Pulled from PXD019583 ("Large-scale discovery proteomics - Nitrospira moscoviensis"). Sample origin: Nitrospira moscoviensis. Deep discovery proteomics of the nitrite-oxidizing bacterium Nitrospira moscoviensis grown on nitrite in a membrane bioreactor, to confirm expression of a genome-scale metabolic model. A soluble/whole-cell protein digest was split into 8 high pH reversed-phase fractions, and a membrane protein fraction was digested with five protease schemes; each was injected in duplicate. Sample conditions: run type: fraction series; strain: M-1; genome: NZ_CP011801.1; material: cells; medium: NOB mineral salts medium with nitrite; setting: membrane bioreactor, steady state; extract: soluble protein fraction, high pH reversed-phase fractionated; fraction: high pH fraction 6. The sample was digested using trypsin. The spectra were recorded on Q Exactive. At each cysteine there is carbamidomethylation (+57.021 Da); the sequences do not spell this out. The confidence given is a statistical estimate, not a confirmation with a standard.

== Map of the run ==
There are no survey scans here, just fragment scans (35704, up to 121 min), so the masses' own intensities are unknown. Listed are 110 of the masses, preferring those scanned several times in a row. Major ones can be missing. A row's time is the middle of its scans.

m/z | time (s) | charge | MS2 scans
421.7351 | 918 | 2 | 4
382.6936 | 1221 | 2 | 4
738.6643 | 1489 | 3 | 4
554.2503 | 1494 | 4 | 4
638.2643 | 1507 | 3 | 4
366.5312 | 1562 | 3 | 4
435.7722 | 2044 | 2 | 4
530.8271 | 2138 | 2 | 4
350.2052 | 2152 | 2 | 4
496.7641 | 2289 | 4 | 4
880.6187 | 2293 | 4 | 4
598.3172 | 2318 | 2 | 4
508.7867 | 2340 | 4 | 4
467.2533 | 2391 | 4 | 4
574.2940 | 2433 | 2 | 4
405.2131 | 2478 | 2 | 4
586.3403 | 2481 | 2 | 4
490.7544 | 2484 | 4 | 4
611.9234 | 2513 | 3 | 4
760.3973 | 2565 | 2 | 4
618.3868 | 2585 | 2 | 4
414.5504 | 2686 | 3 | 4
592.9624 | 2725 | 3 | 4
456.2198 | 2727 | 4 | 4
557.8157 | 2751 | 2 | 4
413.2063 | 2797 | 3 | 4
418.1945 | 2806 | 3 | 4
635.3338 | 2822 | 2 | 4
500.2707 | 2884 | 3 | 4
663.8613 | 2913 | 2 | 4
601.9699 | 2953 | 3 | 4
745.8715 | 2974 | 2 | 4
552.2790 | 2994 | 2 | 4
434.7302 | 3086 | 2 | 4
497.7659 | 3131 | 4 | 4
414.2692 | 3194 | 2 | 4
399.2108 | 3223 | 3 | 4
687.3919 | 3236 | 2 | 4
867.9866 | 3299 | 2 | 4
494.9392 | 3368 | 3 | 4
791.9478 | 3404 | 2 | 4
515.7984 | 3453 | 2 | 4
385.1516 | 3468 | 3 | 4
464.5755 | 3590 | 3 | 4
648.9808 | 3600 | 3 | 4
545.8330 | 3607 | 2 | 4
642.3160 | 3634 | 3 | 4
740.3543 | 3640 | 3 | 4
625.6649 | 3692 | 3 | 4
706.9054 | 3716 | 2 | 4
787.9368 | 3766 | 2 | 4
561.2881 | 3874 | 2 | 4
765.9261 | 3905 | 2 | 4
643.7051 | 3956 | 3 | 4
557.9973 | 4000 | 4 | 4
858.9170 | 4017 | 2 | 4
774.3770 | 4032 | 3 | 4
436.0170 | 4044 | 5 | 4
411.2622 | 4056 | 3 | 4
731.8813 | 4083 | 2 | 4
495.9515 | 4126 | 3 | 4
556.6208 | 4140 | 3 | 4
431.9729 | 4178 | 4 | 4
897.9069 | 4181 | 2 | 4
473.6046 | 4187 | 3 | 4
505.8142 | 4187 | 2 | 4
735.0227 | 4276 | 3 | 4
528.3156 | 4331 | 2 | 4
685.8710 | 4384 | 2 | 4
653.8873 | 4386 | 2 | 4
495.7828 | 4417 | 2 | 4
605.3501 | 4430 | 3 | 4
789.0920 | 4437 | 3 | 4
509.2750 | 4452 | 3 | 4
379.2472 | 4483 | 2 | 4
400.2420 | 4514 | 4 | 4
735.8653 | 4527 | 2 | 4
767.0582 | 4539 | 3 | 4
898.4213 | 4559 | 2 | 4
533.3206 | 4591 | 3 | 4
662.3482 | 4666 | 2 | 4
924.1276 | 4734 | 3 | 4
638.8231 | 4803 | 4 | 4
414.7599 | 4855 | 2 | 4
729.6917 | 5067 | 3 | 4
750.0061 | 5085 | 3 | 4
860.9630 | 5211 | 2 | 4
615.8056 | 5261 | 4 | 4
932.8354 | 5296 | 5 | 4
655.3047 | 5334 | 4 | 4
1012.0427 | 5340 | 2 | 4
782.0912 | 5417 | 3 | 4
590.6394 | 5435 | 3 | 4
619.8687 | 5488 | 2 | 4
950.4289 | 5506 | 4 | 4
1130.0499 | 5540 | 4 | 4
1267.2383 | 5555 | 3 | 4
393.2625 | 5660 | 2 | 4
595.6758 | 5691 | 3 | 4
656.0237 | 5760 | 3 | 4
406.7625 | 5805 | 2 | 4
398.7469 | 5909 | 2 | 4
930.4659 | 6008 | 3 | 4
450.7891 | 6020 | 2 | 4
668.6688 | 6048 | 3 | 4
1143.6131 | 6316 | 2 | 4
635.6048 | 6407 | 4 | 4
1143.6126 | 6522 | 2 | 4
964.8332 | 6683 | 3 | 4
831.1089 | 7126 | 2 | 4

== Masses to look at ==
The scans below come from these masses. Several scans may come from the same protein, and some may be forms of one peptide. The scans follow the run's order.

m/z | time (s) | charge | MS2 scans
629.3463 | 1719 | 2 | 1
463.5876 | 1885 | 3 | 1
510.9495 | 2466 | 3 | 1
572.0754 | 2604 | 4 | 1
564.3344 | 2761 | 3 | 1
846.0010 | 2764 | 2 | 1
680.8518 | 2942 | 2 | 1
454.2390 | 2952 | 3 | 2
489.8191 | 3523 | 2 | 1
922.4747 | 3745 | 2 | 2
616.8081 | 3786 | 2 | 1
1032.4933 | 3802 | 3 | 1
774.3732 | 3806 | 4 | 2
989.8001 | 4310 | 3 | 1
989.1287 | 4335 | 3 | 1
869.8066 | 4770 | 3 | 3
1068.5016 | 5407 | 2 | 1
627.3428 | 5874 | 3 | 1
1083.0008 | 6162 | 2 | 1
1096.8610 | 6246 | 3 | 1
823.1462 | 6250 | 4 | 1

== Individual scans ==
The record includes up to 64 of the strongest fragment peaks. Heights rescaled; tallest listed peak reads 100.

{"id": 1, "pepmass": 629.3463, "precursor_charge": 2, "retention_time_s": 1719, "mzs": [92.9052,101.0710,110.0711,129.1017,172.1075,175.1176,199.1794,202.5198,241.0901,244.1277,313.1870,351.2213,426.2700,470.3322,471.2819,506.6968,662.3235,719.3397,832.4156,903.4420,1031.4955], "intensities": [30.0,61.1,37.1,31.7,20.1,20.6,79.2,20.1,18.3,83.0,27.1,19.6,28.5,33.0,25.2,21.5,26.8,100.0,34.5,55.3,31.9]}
Candidate peptides:
* IIQALGQTSGNR (0.90)
Protein: Sensory sigma-54 dependent transcriptional regulator (NITMOv2_3989, A0A0K2GHD5)
Assigned peaks: 719.3397 y7, 199.1794 a2, 101.0710 imm. Q, 832.4156 y8, 426.2700 b4, 313.1870 internal IQA, 662.3235 y6, 175.1176 y1

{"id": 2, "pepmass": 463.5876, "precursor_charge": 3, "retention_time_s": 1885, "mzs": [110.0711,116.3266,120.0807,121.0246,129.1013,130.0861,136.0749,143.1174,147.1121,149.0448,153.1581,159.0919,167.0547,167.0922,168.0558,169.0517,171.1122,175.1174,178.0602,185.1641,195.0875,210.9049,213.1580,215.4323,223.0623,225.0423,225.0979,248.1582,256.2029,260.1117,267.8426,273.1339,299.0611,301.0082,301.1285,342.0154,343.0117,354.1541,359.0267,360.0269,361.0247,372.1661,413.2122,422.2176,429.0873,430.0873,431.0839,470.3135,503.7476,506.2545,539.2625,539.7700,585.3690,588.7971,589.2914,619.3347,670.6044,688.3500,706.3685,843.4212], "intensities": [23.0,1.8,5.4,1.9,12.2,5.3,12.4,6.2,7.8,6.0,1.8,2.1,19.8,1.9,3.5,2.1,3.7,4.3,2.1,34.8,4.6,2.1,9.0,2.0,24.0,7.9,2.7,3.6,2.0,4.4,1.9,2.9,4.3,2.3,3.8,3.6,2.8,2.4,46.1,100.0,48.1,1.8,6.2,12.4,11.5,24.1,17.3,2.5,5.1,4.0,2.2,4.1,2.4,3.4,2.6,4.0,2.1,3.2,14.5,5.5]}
Candidate peptides:
* VLVAYHSLSGNTK (0.99)
Protein: NAD(P)H:quinone oxidoreductase WrbA (wrbA, A0A0K2GHB0)
Assigned peaks: 185.1641 a2, 110.0711 imm. H, 706.3685 y7, 136.0749 imm. Y, 422.2176 y8^2+, 129.1013 y1-H2O, 213.1580 b2, 147.1121 y1, 413.2122 y8-H2O^2+, 843.4212 y8, 130.0861 y1-NH3, 503.7476 y9^2+, 506.2545 y5, 619.3347 y6, 248.1582 y2, 588.7971 y11^2+, 688.3500 y7-H2O, 539.2625 y10^2+, 372.1661 internal AYH

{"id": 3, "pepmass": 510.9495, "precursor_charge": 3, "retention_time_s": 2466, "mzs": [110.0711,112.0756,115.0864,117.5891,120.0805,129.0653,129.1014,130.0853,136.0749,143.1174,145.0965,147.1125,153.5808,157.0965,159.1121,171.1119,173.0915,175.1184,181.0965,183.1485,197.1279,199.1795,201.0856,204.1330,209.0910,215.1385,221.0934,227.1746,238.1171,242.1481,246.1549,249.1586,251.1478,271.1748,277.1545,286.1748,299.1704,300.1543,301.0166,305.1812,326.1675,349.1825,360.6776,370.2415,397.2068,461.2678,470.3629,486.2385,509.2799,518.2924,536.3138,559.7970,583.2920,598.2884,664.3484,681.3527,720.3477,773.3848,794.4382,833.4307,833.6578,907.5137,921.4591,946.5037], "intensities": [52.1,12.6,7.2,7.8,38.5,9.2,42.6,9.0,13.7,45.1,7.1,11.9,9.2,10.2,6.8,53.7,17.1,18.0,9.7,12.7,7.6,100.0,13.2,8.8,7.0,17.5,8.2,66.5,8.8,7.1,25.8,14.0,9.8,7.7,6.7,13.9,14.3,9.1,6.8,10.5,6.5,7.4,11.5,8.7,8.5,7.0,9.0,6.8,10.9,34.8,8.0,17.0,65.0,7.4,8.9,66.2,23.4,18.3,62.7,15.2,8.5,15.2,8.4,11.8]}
Candidate peptides:
* VAEITALLHPHSSR (0.99)
Protein: NAD(P)H:quinone oxidoreductase WrbA (wrbA, A0A0K2GHB0)
Assigned peaks: 583.2920 y5, 171.1119 b2, 110.0711 imm. H, 143.1174 a2, 720.3477 y6, 175.1184 y1, 559.7970 y10^2+, 833.4307 y7, 286.1748 internal ITA, 946.5037 y8, 360.6776 y6^2+, 509.2799 y9^2+, 300.1543 b3, 349.1825 y3, 486.2385 y4

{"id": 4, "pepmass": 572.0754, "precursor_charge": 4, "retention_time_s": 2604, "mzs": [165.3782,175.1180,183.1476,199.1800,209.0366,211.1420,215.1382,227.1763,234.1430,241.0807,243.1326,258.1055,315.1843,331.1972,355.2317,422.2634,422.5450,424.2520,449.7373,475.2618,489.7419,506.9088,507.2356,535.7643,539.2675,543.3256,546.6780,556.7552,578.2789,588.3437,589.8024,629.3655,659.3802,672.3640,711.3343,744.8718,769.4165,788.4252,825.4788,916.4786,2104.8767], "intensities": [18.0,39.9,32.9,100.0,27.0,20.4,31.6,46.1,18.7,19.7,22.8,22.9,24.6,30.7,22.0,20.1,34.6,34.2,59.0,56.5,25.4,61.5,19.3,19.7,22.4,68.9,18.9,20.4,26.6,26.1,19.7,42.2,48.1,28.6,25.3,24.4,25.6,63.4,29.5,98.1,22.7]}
Candidate peptides: unassigned
Some peaks fit a peptide that may have been co-isolated: IIQEALSNVR, charge 2, m/z 571.83; its peaks: 175.1180 y1, 227.1763 b2, 355.2317 b3, 475.2618 y4, 588.3437 y5, 659.3802 y6, 788.4252 y7, 916.4786 y8

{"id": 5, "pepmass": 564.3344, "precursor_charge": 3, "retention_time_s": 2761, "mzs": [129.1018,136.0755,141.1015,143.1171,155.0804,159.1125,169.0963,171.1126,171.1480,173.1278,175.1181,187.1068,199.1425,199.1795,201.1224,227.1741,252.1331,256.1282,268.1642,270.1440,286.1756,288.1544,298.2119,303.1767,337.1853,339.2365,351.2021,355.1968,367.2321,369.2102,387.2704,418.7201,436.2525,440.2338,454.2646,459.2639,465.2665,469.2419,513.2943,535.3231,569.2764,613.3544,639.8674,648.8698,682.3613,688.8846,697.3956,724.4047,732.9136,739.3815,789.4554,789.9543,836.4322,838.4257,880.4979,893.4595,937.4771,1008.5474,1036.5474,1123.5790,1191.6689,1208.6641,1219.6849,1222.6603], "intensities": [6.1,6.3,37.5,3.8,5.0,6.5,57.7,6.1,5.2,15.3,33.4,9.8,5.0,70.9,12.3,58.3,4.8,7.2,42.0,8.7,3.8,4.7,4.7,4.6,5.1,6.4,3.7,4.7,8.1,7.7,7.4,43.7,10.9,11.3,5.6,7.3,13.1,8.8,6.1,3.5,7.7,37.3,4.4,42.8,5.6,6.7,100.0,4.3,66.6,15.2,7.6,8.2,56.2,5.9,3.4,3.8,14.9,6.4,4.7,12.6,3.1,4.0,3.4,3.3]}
Candidate peptides:
* LLAPATVQQRPELVR (0.99)
Protein: Putative 3-oxoadipate enol-lactonase (NITMOv2_4059, A0A0K2GHL3)
Assigned peaks: 697.3956 y12^2+, 199.1795 a2, 732.9136 y13^2+, 227.1741 b2, 169.0963 internal AP, 648.8698 y11^2+, 141.1015 internal AP-CO, 613.3544 y10^2+, 175.1181 y1, 465.2665 y12^3+, 270.1440 internal PAT, 789.9543 y14^2+ M+1, 789.4554 y14^2+, 387.2704 y3, 688.8846 y12-NH3^2+, 1008.5474 y8-NH3, 513.2943 y8^2+, 252.1331 internal PAT-H2O, 298.2119 b3, 639.8674 y11-H2O^2+, 724.4047 y13-NH3^2+, 1208.6641 y10-NH3, 880.4979 y7-NH3
Probable co-eluting peptide: LSPAVVSVTPGLEHQR, charge 3, m/z 563.98; its peaks: 201.1224 b2, 303.1767 y2, 369.2102 b4, 440.2338 y3, 569.2764 y4, 682.3613 y5, 739.3815 y6, 836.4322 y7, 937.4771 y8, 1036.5474 y9, 1123.5790 y10

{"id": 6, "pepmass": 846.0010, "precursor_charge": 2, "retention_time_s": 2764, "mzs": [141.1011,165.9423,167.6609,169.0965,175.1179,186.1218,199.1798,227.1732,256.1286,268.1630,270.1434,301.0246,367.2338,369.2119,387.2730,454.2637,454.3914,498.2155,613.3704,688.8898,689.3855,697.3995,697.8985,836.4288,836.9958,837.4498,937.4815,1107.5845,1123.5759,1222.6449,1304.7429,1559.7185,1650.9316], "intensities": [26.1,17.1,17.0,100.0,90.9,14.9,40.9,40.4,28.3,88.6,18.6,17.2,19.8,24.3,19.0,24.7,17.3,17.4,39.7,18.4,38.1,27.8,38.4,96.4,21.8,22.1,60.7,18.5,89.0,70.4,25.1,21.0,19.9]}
Same neutral mass as scan 5, in a different charge state and at about the same time. The peaks in common include that scan's b2, y1, y3 and y12^2+.
Candidate peptides:
* LLAPATVQQRPELVR (0.90)
Protein: Putative 3-oxoadipate enol-lactonase (NITMOv2_4059, A0A0K2GHL3)
Assigned peaks: 175.1179 y1, 199.1798 a2, 227.1732 b2, 613.3704 y5, 697.8985 y12^2+ M+1, 697.3995 y12^2+, 1304.7429 b12, 369.2119 internal PATV, 836.9958 prec-H2O^2+, 387.2730 y3, 270.1434 internal PAT, 688.8898 y12-NH3^2+

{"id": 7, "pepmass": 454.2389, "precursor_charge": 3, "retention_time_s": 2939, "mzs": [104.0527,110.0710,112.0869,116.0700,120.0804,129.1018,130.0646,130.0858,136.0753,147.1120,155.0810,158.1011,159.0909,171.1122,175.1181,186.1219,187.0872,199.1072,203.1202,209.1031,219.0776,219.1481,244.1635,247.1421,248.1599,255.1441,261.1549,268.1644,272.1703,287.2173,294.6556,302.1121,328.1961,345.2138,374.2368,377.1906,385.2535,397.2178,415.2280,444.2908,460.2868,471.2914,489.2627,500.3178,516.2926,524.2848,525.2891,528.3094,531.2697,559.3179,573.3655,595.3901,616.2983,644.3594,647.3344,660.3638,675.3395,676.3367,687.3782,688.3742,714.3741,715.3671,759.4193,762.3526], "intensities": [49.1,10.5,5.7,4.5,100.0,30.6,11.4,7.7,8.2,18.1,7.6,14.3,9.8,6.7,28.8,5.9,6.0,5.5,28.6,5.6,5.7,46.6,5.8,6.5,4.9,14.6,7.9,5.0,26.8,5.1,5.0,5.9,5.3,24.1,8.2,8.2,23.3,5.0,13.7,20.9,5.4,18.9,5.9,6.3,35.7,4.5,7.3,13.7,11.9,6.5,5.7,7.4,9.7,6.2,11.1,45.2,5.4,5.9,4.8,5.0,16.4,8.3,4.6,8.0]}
Candidate peptides:
* KGTGAIADMMIPR (0.99)
Protein: Putative 3-oxoadipate enol-lactonase (NITMOv2_4059, A0A0K2GHL3)
Assigned peaks: 104.0527 imm. M, 516.2926 y4, 175.1181 y1, 272.1703 y2, 385.2535 y3, 714.3741 b8, 255.1441 y2-NH3, 415.2280 b5, 528.3094 b6, 647.3344 y5, 762.3526 y6, 500.3178 a6, 186.1219 b2, 112.0869 imm. R-NH3, 397.2178 b5-H2O

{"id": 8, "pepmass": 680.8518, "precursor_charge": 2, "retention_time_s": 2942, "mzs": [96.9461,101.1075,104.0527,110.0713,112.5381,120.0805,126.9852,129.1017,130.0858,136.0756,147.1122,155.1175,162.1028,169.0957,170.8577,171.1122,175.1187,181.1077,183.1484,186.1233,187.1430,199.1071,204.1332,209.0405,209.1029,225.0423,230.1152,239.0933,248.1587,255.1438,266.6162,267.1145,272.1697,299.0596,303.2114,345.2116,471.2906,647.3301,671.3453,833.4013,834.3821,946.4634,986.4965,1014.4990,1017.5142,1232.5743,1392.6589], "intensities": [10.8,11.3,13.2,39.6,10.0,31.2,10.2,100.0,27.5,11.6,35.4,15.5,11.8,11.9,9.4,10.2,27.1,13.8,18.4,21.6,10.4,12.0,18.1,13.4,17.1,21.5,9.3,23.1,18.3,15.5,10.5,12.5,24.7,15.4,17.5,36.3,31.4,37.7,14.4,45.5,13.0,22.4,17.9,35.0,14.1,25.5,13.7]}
Same neutral mass as scan 7, in a different charge state and at about the same time. Recurring here: that scan's b2, y1, y2 and y5.
Candidate peptides:
* KGTGAIADMMIPR (0.99)
Protein: Putative 3-oxoadipate enol-lactonase (NITMOv2_4059, A0A0K2GHL3)
Assigned peaks: 833.4013 y7, 647.3301 y5, 175.1187 y1, 272.1697 y2, 186.1233 b2, 255.1438 y2-NH3, 1017.5142 y9, 104.0527 imm. M, 169.0957 b2-NH3, 101.1075 a1

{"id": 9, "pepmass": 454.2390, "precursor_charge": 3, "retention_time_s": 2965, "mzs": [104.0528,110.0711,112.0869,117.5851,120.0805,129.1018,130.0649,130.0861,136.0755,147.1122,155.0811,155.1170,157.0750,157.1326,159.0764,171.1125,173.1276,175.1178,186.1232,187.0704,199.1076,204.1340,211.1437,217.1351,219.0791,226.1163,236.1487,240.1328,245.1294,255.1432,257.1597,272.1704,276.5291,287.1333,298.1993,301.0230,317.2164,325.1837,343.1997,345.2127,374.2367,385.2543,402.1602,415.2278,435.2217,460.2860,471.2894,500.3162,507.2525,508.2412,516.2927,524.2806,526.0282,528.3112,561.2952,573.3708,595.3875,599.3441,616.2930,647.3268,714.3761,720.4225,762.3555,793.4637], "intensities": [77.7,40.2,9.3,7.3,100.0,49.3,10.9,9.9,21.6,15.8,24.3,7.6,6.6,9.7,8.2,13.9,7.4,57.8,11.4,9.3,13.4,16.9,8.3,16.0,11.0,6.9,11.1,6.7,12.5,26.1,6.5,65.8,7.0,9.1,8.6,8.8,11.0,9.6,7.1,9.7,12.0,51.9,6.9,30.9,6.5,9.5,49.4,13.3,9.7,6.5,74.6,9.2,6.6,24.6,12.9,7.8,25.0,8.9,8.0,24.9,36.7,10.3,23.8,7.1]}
The same precursor as scan 7 and at about the same time. The peaks in common include scan 7's b6, b8, y1, y2, y3, y4, y5 and y6.
Candidate peptides:
* KGTGAIADMMIPR (0.99)
Protein: Putative 3-oxoadipate enol-lactonase (NITMOv2_4059, A0A0K2GHL3)
Assigned peaks: 104.0528 imm. M, 516.2927 y4, 272.1704 y2, 175.1178 y1, 385.2543 y3, 714.3761 b8, 415.2278 b5, 255.1432 y2-NH3, 647.3268 y5, 528.3112 b6, 762.3555 y6, 217.1351 internal MI-CO, 500.3162 a6, 245.1294 internal MI, 186.1232 b2, 187.0704 internal AD, 112.0869 imm. R-NH3, 287.1333 internal GTGA, 599.3441 b7, 211.1437 internal IP, 159.0764 internal GT

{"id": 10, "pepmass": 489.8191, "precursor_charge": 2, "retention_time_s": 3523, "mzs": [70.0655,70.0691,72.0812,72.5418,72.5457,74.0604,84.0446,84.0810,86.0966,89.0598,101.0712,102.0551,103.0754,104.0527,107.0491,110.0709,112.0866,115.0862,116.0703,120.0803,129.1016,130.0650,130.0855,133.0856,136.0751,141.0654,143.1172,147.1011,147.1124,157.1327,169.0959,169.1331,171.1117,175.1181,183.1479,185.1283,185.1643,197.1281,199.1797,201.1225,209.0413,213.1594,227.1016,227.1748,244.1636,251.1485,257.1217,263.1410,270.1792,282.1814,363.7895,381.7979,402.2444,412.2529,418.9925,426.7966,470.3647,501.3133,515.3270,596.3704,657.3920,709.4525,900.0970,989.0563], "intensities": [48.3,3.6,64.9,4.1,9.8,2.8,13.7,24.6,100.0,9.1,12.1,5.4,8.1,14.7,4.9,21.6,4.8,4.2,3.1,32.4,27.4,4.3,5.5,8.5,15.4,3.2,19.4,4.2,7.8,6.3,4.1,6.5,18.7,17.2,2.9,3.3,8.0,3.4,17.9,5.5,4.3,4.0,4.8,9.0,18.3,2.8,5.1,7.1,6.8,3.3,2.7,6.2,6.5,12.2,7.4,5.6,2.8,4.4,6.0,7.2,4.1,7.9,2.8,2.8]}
Candidate peptides:
* GLVIALPAPK (0.99)
Protein: L-aspartate oxidase (nadB, A0A0K2GI08)
Assigned peaks: 86.0966 imm. L/I, 72.0812 imm. V, 70.0655 imm. P, 129.1016 y1-H2O, 84.0810 imm. K-NH3, 143.1172 a2, 171.1117 b2, 244.1636 y2, 412.2529 y4, 185.1643 internal LV-CO, 709.4525 y7, 147.1124 y1, 596.3704 y6, 270.1792 b3, 157.1327 internal IA-CO, 130.0855 y1-NH3, 169.0959 internal PA, 213.1594 internal LV, 282.1814 internal ALP, 185.1283 internal IA

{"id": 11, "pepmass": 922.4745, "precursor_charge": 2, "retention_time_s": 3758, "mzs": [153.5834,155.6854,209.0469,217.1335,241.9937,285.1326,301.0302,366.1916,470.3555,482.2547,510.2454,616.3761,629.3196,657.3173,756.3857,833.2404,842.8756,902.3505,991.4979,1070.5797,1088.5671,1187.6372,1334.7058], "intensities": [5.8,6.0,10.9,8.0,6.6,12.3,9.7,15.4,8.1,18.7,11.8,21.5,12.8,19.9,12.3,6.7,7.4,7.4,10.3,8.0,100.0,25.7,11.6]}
Candidate peptides:
* MLQHFVPPYDATVVAR (0.90)
Protein: Glutamyl-tRNA(Gln) amidotransferase subunit A (gatA, A0A0K2GG32)
Assigned peaks: 1088.5671 y10, 1187.6372 y11, 616.3761 y6, 657.3173 b5, 482.2547 a4, 629.3196 a5, 756.3857 b6, 285.1326 internal HF, 510.2454 b4, 1334.7058 y12, 217.1335 a2

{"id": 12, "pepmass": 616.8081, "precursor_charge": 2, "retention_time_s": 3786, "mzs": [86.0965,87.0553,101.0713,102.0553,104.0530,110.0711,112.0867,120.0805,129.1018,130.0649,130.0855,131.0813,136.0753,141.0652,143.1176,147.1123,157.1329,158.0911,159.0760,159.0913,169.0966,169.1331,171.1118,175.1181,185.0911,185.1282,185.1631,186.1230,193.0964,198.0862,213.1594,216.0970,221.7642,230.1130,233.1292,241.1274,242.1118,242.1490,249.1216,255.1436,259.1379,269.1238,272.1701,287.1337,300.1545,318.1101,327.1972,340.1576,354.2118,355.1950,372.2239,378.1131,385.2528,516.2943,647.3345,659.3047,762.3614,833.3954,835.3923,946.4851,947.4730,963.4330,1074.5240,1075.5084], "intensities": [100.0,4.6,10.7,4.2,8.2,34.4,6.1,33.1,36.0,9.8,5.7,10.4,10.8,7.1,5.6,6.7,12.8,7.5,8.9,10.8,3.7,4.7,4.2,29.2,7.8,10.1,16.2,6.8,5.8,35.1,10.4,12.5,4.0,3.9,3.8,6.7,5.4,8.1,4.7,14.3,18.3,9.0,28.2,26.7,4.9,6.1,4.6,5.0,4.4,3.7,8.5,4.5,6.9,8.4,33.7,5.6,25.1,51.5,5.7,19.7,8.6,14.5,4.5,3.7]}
Compared with scan 8, this peptide measures about 128.09 Da lighter. The peaks in common include that scan's y1, y2, y5 and y7.
Candidate peptides:
* GTGAIADMMIPR (0.99)
Protein: Putative 3-oxoadipate enol-lactonase (NITMOv2_4059, A0A0K2GHL3)
Assigned peaks: 86.0965 imm. L/I, 833.3954 y7, 198.0862 b3-H2O, 647.3345 y5, 175.1181 y1, 272.1701 y2, 287.1337 b4, 762.3614 y6, 946.4851 y8, 259.1379 a4, 255.1436 y2-NH3, 157.1329 internal AI-CO, 216.0970 b3, 131.0813 a2, 185.1282 internal AI, 269.1238 b4-H2O, 159.0760 b2, 516.2943 y4, 104.0530 imm. M, 242.1490 internal GAI, 158.0911 y1-NH3, 141.0652 b2-H2O, 385.2528 y3, 112.0867 imm. R-NH3, 318.1101 internal ADM, 300.1545 internal IAD, 378.1131 internal DMM, 230.1130 internal TGA

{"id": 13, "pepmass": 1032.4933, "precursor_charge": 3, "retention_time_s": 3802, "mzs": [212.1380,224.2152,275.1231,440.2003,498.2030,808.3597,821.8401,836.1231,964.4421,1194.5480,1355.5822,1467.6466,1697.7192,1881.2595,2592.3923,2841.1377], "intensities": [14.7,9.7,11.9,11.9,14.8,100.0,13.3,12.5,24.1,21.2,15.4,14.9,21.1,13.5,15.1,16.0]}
Candidate peptides:
* KTQPMTGMPLALKDN(deam)LCTEGVPTTCSSR via the M+1 peak (0.45)
* KTQPMTGMPLALKDNLCTEGVPTTCSSR via the M+2 peak (0.15)
The 1 Da shift has two readings: isotope or deamidation.
Protein: Glutamyl-tRNA(Gln) amidotransferase subunit A (gatA, A0A0K2GG32), if the peptide is right
Assigned peaks for the first candidate: 808.3597 y7, 964.4421 y9, 1194.5480 y11, 1697.7192 y15, 1467.6466 y13, 212.1380 b2-H2O

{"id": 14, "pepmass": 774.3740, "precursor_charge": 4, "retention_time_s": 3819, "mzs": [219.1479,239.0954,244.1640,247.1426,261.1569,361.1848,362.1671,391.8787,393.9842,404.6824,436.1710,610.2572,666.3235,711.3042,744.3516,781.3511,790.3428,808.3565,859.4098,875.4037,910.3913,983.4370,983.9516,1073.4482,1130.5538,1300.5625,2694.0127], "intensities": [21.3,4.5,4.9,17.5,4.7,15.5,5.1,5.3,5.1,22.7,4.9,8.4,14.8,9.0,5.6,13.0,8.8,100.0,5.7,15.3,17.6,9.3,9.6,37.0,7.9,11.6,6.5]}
Candidate peptides:
* KTQPMTGMPLALKDNLCTEGVPTTCSSR via the M+1 peak (0.60)
Protein: Glutamyl-tRNA(Gln) amidotransferase subunit A (gatA, A0A0K2GG32), if the peptide is right
Assigned peaks: 808.3565 y7, 404.6824 y7^2+, 875.4037 b8, 711.3042 y6, 790.3428 y7-H2O, 610.2572 y5

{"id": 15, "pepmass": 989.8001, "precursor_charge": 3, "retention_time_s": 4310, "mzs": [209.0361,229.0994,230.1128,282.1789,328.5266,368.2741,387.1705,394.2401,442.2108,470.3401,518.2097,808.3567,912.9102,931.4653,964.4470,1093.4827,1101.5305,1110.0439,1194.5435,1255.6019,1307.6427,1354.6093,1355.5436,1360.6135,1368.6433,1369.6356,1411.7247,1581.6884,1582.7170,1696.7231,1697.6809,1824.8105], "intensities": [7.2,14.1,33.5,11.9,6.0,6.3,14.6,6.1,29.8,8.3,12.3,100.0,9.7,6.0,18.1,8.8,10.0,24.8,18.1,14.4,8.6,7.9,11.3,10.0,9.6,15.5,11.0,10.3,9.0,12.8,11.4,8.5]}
Candidate peptides:
* TQPMTGMPLALKDNLCTEGVPTTCSSR via the M+2 peak (0.90)
Protein: Glutamyl-tRNA(Gln) amidotransferase subunit A (gatA, A0A0K2GG32)
Assigned peaks: 808.3567 y7, 230.1128 b2, 1110.0439 y20^2+, 964.4470 y9, 1194.5435 y11, 387.1705 internal PMTG, 229.0994 internal PM, 1696.7231 y15, 518.2097 internal PMTGM, 282.1789 internal PLA, 1581.6884 y14, 1101.5305 y20-NH3^2+, 912.9102 y16^2+, 1368.6433 y25^2+, 1093.4827 y10, 1824.8105 y16

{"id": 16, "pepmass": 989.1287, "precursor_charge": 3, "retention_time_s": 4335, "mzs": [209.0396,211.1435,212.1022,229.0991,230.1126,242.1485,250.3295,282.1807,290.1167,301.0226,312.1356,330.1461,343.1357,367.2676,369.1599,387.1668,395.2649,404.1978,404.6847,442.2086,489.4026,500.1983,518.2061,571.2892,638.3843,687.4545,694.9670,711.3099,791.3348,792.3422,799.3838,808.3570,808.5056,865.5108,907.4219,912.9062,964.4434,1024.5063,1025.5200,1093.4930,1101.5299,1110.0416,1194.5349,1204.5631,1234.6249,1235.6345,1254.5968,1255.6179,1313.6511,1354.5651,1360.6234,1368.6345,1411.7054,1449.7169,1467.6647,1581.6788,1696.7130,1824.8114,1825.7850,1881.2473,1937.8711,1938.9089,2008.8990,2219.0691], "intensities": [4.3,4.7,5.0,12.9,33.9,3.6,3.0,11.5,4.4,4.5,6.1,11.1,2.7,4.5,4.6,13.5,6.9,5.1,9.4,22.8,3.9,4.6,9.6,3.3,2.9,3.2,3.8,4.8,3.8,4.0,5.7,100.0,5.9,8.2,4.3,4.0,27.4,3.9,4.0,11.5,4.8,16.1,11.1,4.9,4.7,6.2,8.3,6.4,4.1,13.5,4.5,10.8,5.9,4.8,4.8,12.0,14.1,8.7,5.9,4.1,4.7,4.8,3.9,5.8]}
Candidate peptides:
* TQPMTGMPLALKDNLCTEGVPTTCSSR (0.99)
Protein: Glutamyl-tRNA(Gln) amidotransferase subunit A (gatA, A0A0K2GG32)
Assigned peaks: 808.3570 y7, 230.1126 b2, 964.4434 y9, 1110.0416 y20^2+, 1696.7130 y15, 1354.5651 y12, 387.1668 internal PMTG, 229.0991 internal PM, 1581.6788 y14, 1093.4930 y10, 282.1807 internal PLA, 330.1461 internal PMT, 1194.5349 y11, 1368.6345 y25^2+, 518.2061 internal PMTGM, 404.6847 y7^2+, 1824.8114 y16, 1254.5968 y23^2+, 395.2649 internal PLAL, 312.1356 internal PMT-H2O, 2219.0691 y20, 212.1022 b2-H2O, 1101.5299 y20-NH3^2+, 711.3099 y6, 1467.6647 y13, 211.1435 internal PL, 1937.8711 y17, 290.1167 internal MTG, 907.4219 y8, 912.9062 y16^2+, 2008.8990 y18, 791.3348 y7-NH3, 638.3843 internal PLALKD

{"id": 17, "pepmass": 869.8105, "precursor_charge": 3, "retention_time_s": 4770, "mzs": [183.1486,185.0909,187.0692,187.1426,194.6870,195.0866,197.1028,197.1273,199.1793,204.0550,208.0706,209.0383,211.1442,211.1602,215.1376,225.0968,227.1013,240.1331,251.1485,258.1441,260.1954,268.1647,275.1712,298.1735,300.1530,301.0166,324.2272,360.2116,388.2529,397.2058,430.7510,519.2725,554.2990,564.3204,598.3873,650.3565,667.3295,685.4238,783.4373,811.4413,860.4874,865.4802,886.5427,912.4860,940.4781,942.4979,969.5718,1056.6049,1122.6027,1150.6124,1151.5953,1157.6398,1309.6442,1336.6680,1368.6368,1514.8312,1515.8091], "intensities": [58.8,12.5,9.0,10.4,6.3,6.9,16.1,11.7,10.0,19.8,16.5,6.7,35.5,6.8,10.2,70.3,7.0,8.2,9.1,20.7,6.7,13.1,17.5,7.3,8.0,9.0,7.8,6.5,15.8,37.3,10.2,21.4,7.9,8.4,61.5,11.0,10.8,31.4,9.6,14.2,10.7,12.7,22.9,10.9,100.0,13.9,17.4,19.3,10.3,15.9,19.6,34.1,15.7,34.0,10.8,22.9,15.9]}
Candidate peptides: none found
Some peaks fit a peptide that may have been co-isolated: ILDRNQAEPIGEITSGNLSPLLQK, charge 3, m/z 869.47; its peaks: 275.1712 y2, 388.2529 y3, 685.4238 y6, 811.4413 b7, 940.4781 b8, 969.5718 y9, 1056.6049 y10

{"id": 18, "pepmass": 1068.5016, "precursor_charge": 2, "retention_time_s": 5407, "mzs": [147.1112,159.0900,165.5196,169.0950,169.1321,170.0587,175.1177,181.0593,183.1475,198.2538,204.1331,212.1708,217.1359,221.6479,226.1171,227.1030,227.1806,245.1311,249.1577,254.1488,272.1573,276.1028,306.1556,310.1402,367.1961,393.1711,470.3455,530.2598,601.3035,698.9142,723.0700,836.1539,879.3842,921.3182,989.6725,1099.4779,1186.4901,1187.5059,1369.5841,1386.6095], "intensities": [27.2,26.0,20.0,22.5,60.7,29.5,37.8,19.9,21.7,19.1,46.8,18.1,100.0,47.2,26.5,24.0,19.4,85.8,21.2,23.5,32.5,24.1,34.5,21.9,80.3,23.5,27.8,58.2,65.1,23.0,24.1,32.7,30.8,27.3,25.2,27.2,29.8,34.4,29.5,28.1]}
Candidate peptides:
* IMLGTYALSSGYYDAYYGK (0.99)
Protein: Glutamyl-tRNA(Gln) amidotransferase subunit A (gatA, A0A0K2GG32)
Assigned peaks: 217.1359 a2, 245.1311 b2, 367.1961 y3, 601.3035 y5, 530.2598 y4, 204.1331 y2, 272.1573 internal LGT, 879.3842 y7, 1186.4901 y10, 1369.5841 y12-NH3, 1386.6095 y12, 147.1112 y1, 1099.4779 y9, 254.1488 internal LGT-H2O

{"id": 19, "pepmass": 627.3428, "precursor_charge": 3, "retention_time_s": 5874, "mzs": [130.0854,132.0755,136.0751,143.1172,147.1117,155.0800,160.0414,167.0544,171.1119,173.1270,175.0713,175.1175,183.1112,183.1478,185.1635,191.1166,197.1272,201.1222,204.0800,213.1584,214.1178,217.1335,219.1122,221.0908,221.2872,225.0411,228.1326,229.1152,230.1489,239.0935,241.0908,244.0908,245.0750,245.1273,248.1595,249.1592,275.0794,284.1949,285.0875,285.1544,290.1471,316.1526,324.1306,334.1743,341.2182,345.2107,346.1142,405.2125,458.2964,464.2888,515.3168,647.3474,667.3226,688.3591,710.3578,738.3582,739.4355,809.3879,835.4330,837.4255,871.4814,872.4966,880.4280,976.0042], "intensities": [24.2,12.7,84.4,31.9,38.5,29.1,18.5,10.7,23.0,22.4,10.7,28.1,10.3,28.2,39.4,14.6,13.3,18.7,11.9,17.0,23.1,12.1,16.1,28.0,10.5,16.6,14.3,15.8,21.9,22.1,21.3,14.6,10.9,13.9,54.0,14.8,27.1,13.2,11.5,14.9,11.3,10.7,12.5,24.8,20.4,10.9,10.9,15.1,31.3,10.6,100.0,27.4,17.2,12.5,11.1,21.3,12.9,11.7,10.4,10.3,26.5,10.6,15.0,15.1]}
Candidate peptides:
* YGLVAFASSLDQIGPITK (0.90)
Protein: Glutamyl-tRNA(Gln) amidotransferase subunit A (gatA, A0A0K2GG32)
Assigned peaks: 515.3168 y5, 136.0751 imm. Y, 248.1595 y2, 147.1117 y1, 458.2964 y4, 221.0908 b2, 871.4814 y8, 334.1743 b3, 130.0854 y1-NH3, 230.1489 y2-H2O, 341.2182 internal GLVA, 249.1592 y5-H2O^2+, 284.1949 internal LVA, 739.4355 y7-NH3, 290.1471 internal AFA

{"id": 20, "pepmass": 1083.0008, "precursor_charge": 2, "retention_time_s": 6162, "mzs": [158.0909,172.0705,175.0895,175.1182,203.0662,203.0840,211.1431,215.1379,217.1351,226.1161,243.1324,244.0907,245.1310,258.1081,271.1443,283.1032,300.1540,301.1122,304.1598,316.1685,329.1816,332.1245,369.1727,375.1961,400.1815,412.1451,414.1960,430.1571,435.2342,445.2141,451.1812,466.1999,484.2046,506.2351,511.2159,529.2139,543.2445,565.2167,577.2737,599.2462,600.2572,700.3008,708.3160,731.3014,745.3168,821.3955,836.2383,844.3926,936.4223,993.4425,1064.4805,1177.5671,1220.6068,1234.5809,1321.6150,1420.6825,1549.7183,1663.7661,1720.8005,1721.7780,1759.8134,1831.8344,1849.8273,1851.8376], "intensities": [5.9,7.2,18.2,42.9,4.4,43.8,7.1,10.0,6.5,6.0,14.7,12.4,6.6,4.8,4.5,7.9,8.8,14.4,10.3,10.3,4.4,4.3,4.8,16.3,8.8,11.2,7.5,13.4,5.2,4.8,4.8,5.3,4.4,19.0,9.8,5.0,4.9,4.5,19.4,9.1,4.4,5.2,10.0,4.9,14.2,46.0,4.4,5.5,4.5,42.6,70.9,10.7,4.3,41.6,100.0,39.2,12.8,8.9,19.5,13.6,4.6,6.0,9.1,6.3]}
Candidate peptides:
* AMIEGNEVSGIAGDLMAMAER (0.99)
Protein: Putative 3-oxoadipate enol-lactonase (NITMOv2_4059, A0A0K2GHL3)
Assigned peaks: 1321.6150 y13, 1064.4805 y10, 821.3955 y7, 203.0840 b2, 175.1182 y1, 993.4425 y9, 1234.5809 y12, 1420.6825 y14, 1720.8005 y17, 577.2737 y5, 506.2351 y4, 175.0895 a2, 375.1961 y3, 243.1324 internal IE, 301.1122 internal EGN, 745.3168 b7, 430.1571 internal EGNE, 1549.7183 y15, 244.0907 internal NE, 1177.5671 y11, 304.1598 y2, 316.1685 b3, 215.1379 internal IE-CO, 708.3160 y6, 599.2462 b6-NH3, 1849.8273 y18, 1663.7661 y16, 300.1540 internal IEG, 400.1815 internal GNEV, 283.1032 internal EGN-H2O, 414.1960 internal IEGN, 172.0705 internal GN, 245.1310 internal MI, 217.1351 internal MI-CO, 1831.8344 y18-H2O, 158.0909 y1-NH3, 445.2141 b4, 936.4223 y8, 329.1816 internal SGIA, 332.1245 internal MAE

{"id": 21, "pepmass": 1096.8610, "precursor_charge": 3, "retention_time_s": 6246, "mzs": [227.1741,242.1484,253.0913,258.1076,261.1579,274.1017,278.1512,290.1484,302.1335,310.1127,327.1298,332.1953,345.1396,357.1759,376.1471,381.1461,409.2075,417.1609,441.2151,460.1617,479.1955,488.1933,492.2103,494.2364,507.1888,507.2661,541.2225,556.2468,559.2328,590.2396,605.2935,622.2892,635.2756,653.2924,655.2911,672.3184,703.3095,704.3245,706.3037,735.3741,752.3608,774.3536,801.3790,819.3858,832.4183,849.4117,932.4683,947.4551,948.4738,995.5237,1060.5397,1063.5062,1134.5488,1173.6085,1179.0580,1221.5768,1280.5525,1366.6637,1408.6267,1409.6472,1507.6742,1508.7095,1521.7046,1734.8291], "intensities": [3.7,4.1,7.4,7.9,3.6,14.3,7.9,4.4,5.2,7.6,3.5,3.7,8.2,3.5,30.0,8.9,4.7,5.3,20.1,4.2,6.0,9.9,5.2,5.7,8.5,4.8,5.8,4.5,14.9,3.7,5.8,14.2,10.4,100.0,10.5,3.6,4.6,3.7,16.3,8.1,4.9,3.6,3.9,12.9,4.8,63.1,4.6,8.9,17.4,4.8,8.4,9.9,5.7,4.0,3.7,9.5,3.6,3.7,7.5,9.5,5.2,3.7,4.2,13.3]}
Candidate peptides:
* DVSDAAFLLGAIAGHDPLDSTSADVPVPDYMK via the M+1 peak (0.99)
Protein: Glutamyl-tRNA(Gln) amidotransferase subunit A (gatA, A0A0K2GG32)
Assigned peaks: 653.2924 y5, 849.4117 y7, 376.1471 internal PDY, 441.2151 y3, 948.4738 y8, 706.3037 b7, 559.2328 b6, 274.1017 internal SDA, 1734.8291 y16, 819.3858 b8, 635.2756 y5-H2O, 488.1933 b5, 1063.5062 y9, 1221.5768 y11, 1409.6472 y13, 507.1888 internal PDYM, 1060.5397 b11, 345.1396 internal SDAA, 258.1076 internal DAA, 278.1512 y2, 310.1127 internal GHD, 253.0913 internal HD, 541.2225 b6-H2O, 1134.5488 y10, 417.1609 b4, 1507.6742 y14-NH3, 302.1335 b3, 752.3608 y6, 409.2075 internal PVPD, 703.3095 internal PVPDYM, 932.4683 b9, 556.2468 y4, 290.1484 internal AAF, 242.1484 internal LGA, 1173.6085 b12, 801.3790 b8-H2O, 227.1741 internal LL, 1366.6637 b28^2+, 332.1953 internal AFL, 261.1579 internal FL

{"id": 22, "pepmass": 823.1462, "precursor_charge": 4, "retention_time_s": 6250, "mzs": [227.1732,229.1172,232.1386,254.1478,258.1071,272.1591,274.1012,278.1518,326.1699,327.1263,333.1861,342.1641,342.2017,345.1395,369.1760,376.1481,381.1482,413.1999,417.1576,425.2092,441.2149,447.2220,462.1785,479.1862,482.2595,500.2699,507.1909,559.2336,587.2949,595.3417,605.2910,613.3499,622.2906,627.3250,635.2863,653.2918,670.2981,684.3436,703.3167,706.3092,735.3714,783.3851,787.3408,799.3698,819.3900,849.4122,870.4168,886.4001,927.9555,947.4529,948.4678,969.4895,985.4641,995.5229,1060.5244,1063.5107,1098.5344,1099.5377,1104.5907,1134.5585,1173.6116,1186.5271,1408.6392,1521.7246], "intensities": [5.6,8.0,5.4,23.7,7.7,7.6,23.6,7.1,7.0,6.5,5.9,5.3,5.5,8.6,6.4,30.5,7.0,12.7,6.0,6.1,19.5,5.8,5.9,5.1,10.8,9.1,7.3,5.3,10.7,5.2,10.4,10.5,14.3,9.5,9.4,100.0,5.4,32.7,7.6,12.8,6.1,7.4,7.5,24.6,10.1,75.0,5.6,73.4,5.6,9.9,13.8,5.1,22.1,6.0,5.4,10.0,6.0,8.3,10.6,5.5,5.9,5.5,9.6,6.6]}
Candidate peptides:
* DVSDAAFLLGAIAGHDPLDSTSADVPVPDYMK via the M+2 peak (0.90)
Protein: Glutamyl-tRNA(Gln) amidotransferase subunit A (gatA, A0A0K2GG32)
Assigned peaks: 653.2918 y5, 849.4122 y7, 376.1481 internal PDY, 274.1012 internal SDA, 441.2149 y3, 948.4678 y8, 706.3092 b7, 413.1999 internal PLDS, 819.3900 b8, 1063.5107 y9, 635.2863 y5-H2O, 345.1395 internal SDAA, 258.1071 internal DAA, 507.1909 internal PDYM, 278.1518 y2, 326.1699 internal DPL, 381.1482 internal AGHD, 425.2092 y7^2+, 417.1576 b4, 1173.6116 b12, 1134.5585 y10, 1060.5244 b11, 559.2336 b6

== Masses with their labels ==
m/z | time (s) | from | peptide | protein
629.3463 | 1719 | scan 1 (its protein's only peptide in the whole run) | IIQALGQTSGNR | Sensory sigma-54 dependent transcriptional regulator (A0A0K2GHD5) (rests on one peptide)
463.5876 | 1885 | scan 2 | VLVAYHSLSGNTK | wrbA
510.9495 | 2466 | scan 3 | VAEITALLHPHSSR | wrbA
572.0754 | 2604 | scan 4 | unlabelled | -
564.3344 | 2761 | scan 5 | LLAPATVQQRPELVR | Putative 3-oxoadipate enol-lactonase (A0A0K2GHL3)
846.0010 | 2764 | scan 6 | LLAPATVQQRPELVR | Putative 3-oxoadipate enol-lactonase (A0A0K2GHL3)
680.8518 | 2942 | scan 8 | KGTGAIADMMIPR | Putative 3-oxoadipate enol-lactonase (A0A0K2GHL3)
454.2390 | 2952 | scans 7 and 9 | KGTGAIADMMIPR | Putative 3-oxoadipate enol-lactonase (A0A0K2GHL3)
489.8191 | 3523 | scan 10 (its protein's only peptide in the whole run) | GLVIALPAPK | nadB (rests on one peptide)
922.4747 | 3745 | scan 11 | MLQHFVPPYDATVVAR | gatA
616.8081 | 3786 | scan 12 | GTGAIADMMIPR | Putative 3-oxoadipate enol-lactonase (A0A0K2GHL3)
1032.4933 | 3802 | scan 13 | KTQPMTGMPLALKDN(deam)LCTEGVPTTCSSR via the M+1 peak (only a guess) | gatA, if the peptide is right
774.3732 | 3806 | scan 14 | KTQPMTGMPLALKDNLCTEGVPTTCSSR via the M+1 peak (uncertain) | gatA, if the peptide is right
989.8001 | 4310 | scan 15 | TQPMTGMPLALKDNLCTEGVPTTCSSR via the M+2 peak | gatA
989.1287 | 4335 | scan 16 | TQPMTGMPLALKDNLCTEGVPTTCSSR | gatA
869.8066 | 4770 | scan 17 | unlabelled | -
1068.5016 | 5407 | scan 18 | IMLGTYALSSGYYDAYYGK | gatA
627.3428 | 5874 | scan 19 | YGLVAFASSLDQIGPITK | gatA
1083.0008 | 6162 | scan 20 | AMIEGNEVSGIAGDLMAMAER | Putative 3-oxoadipate enol-lactonase (A0A0K2GHL3)
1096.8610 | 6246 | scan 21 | DVSDAAFLLGAIAGHDPLDSTSADVPVPDYMK via the M+1 peak | gatA
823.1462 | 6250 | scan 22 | DVSDAAFLLGAIAGHDPLDSTSADVPVPDYMK via the M+2 peak | gatA

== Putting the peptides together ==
- Scans 2 and 3: 2 peptides of NAD(P)H:quinone oxidoreductase WrbA (wrbA, A0A0K2GHB0). These scans cover residues 42-54 and 196-209 of its 209 residues.
- Scans 5, 6, 7, 8, 9, 12 and 20: 4 peptides of Putative 3-oxoadipate enol-lactonase (NITMOv2_4059, A0A0K2GHL3). These scans cover residues 140-167 and 171-191 of its 263 residues.
- Scans 11, 15, 16, 18, 19, 21 and 22: 5 peptides of Glutamyl-tRNA(Gln) amidotransferase subunit A (gatA, A0A0K2GG32). These scans cover residues 68-110, 201-250 and 360-378 of its 488 residues. Scans 13 and 14 may belong here too.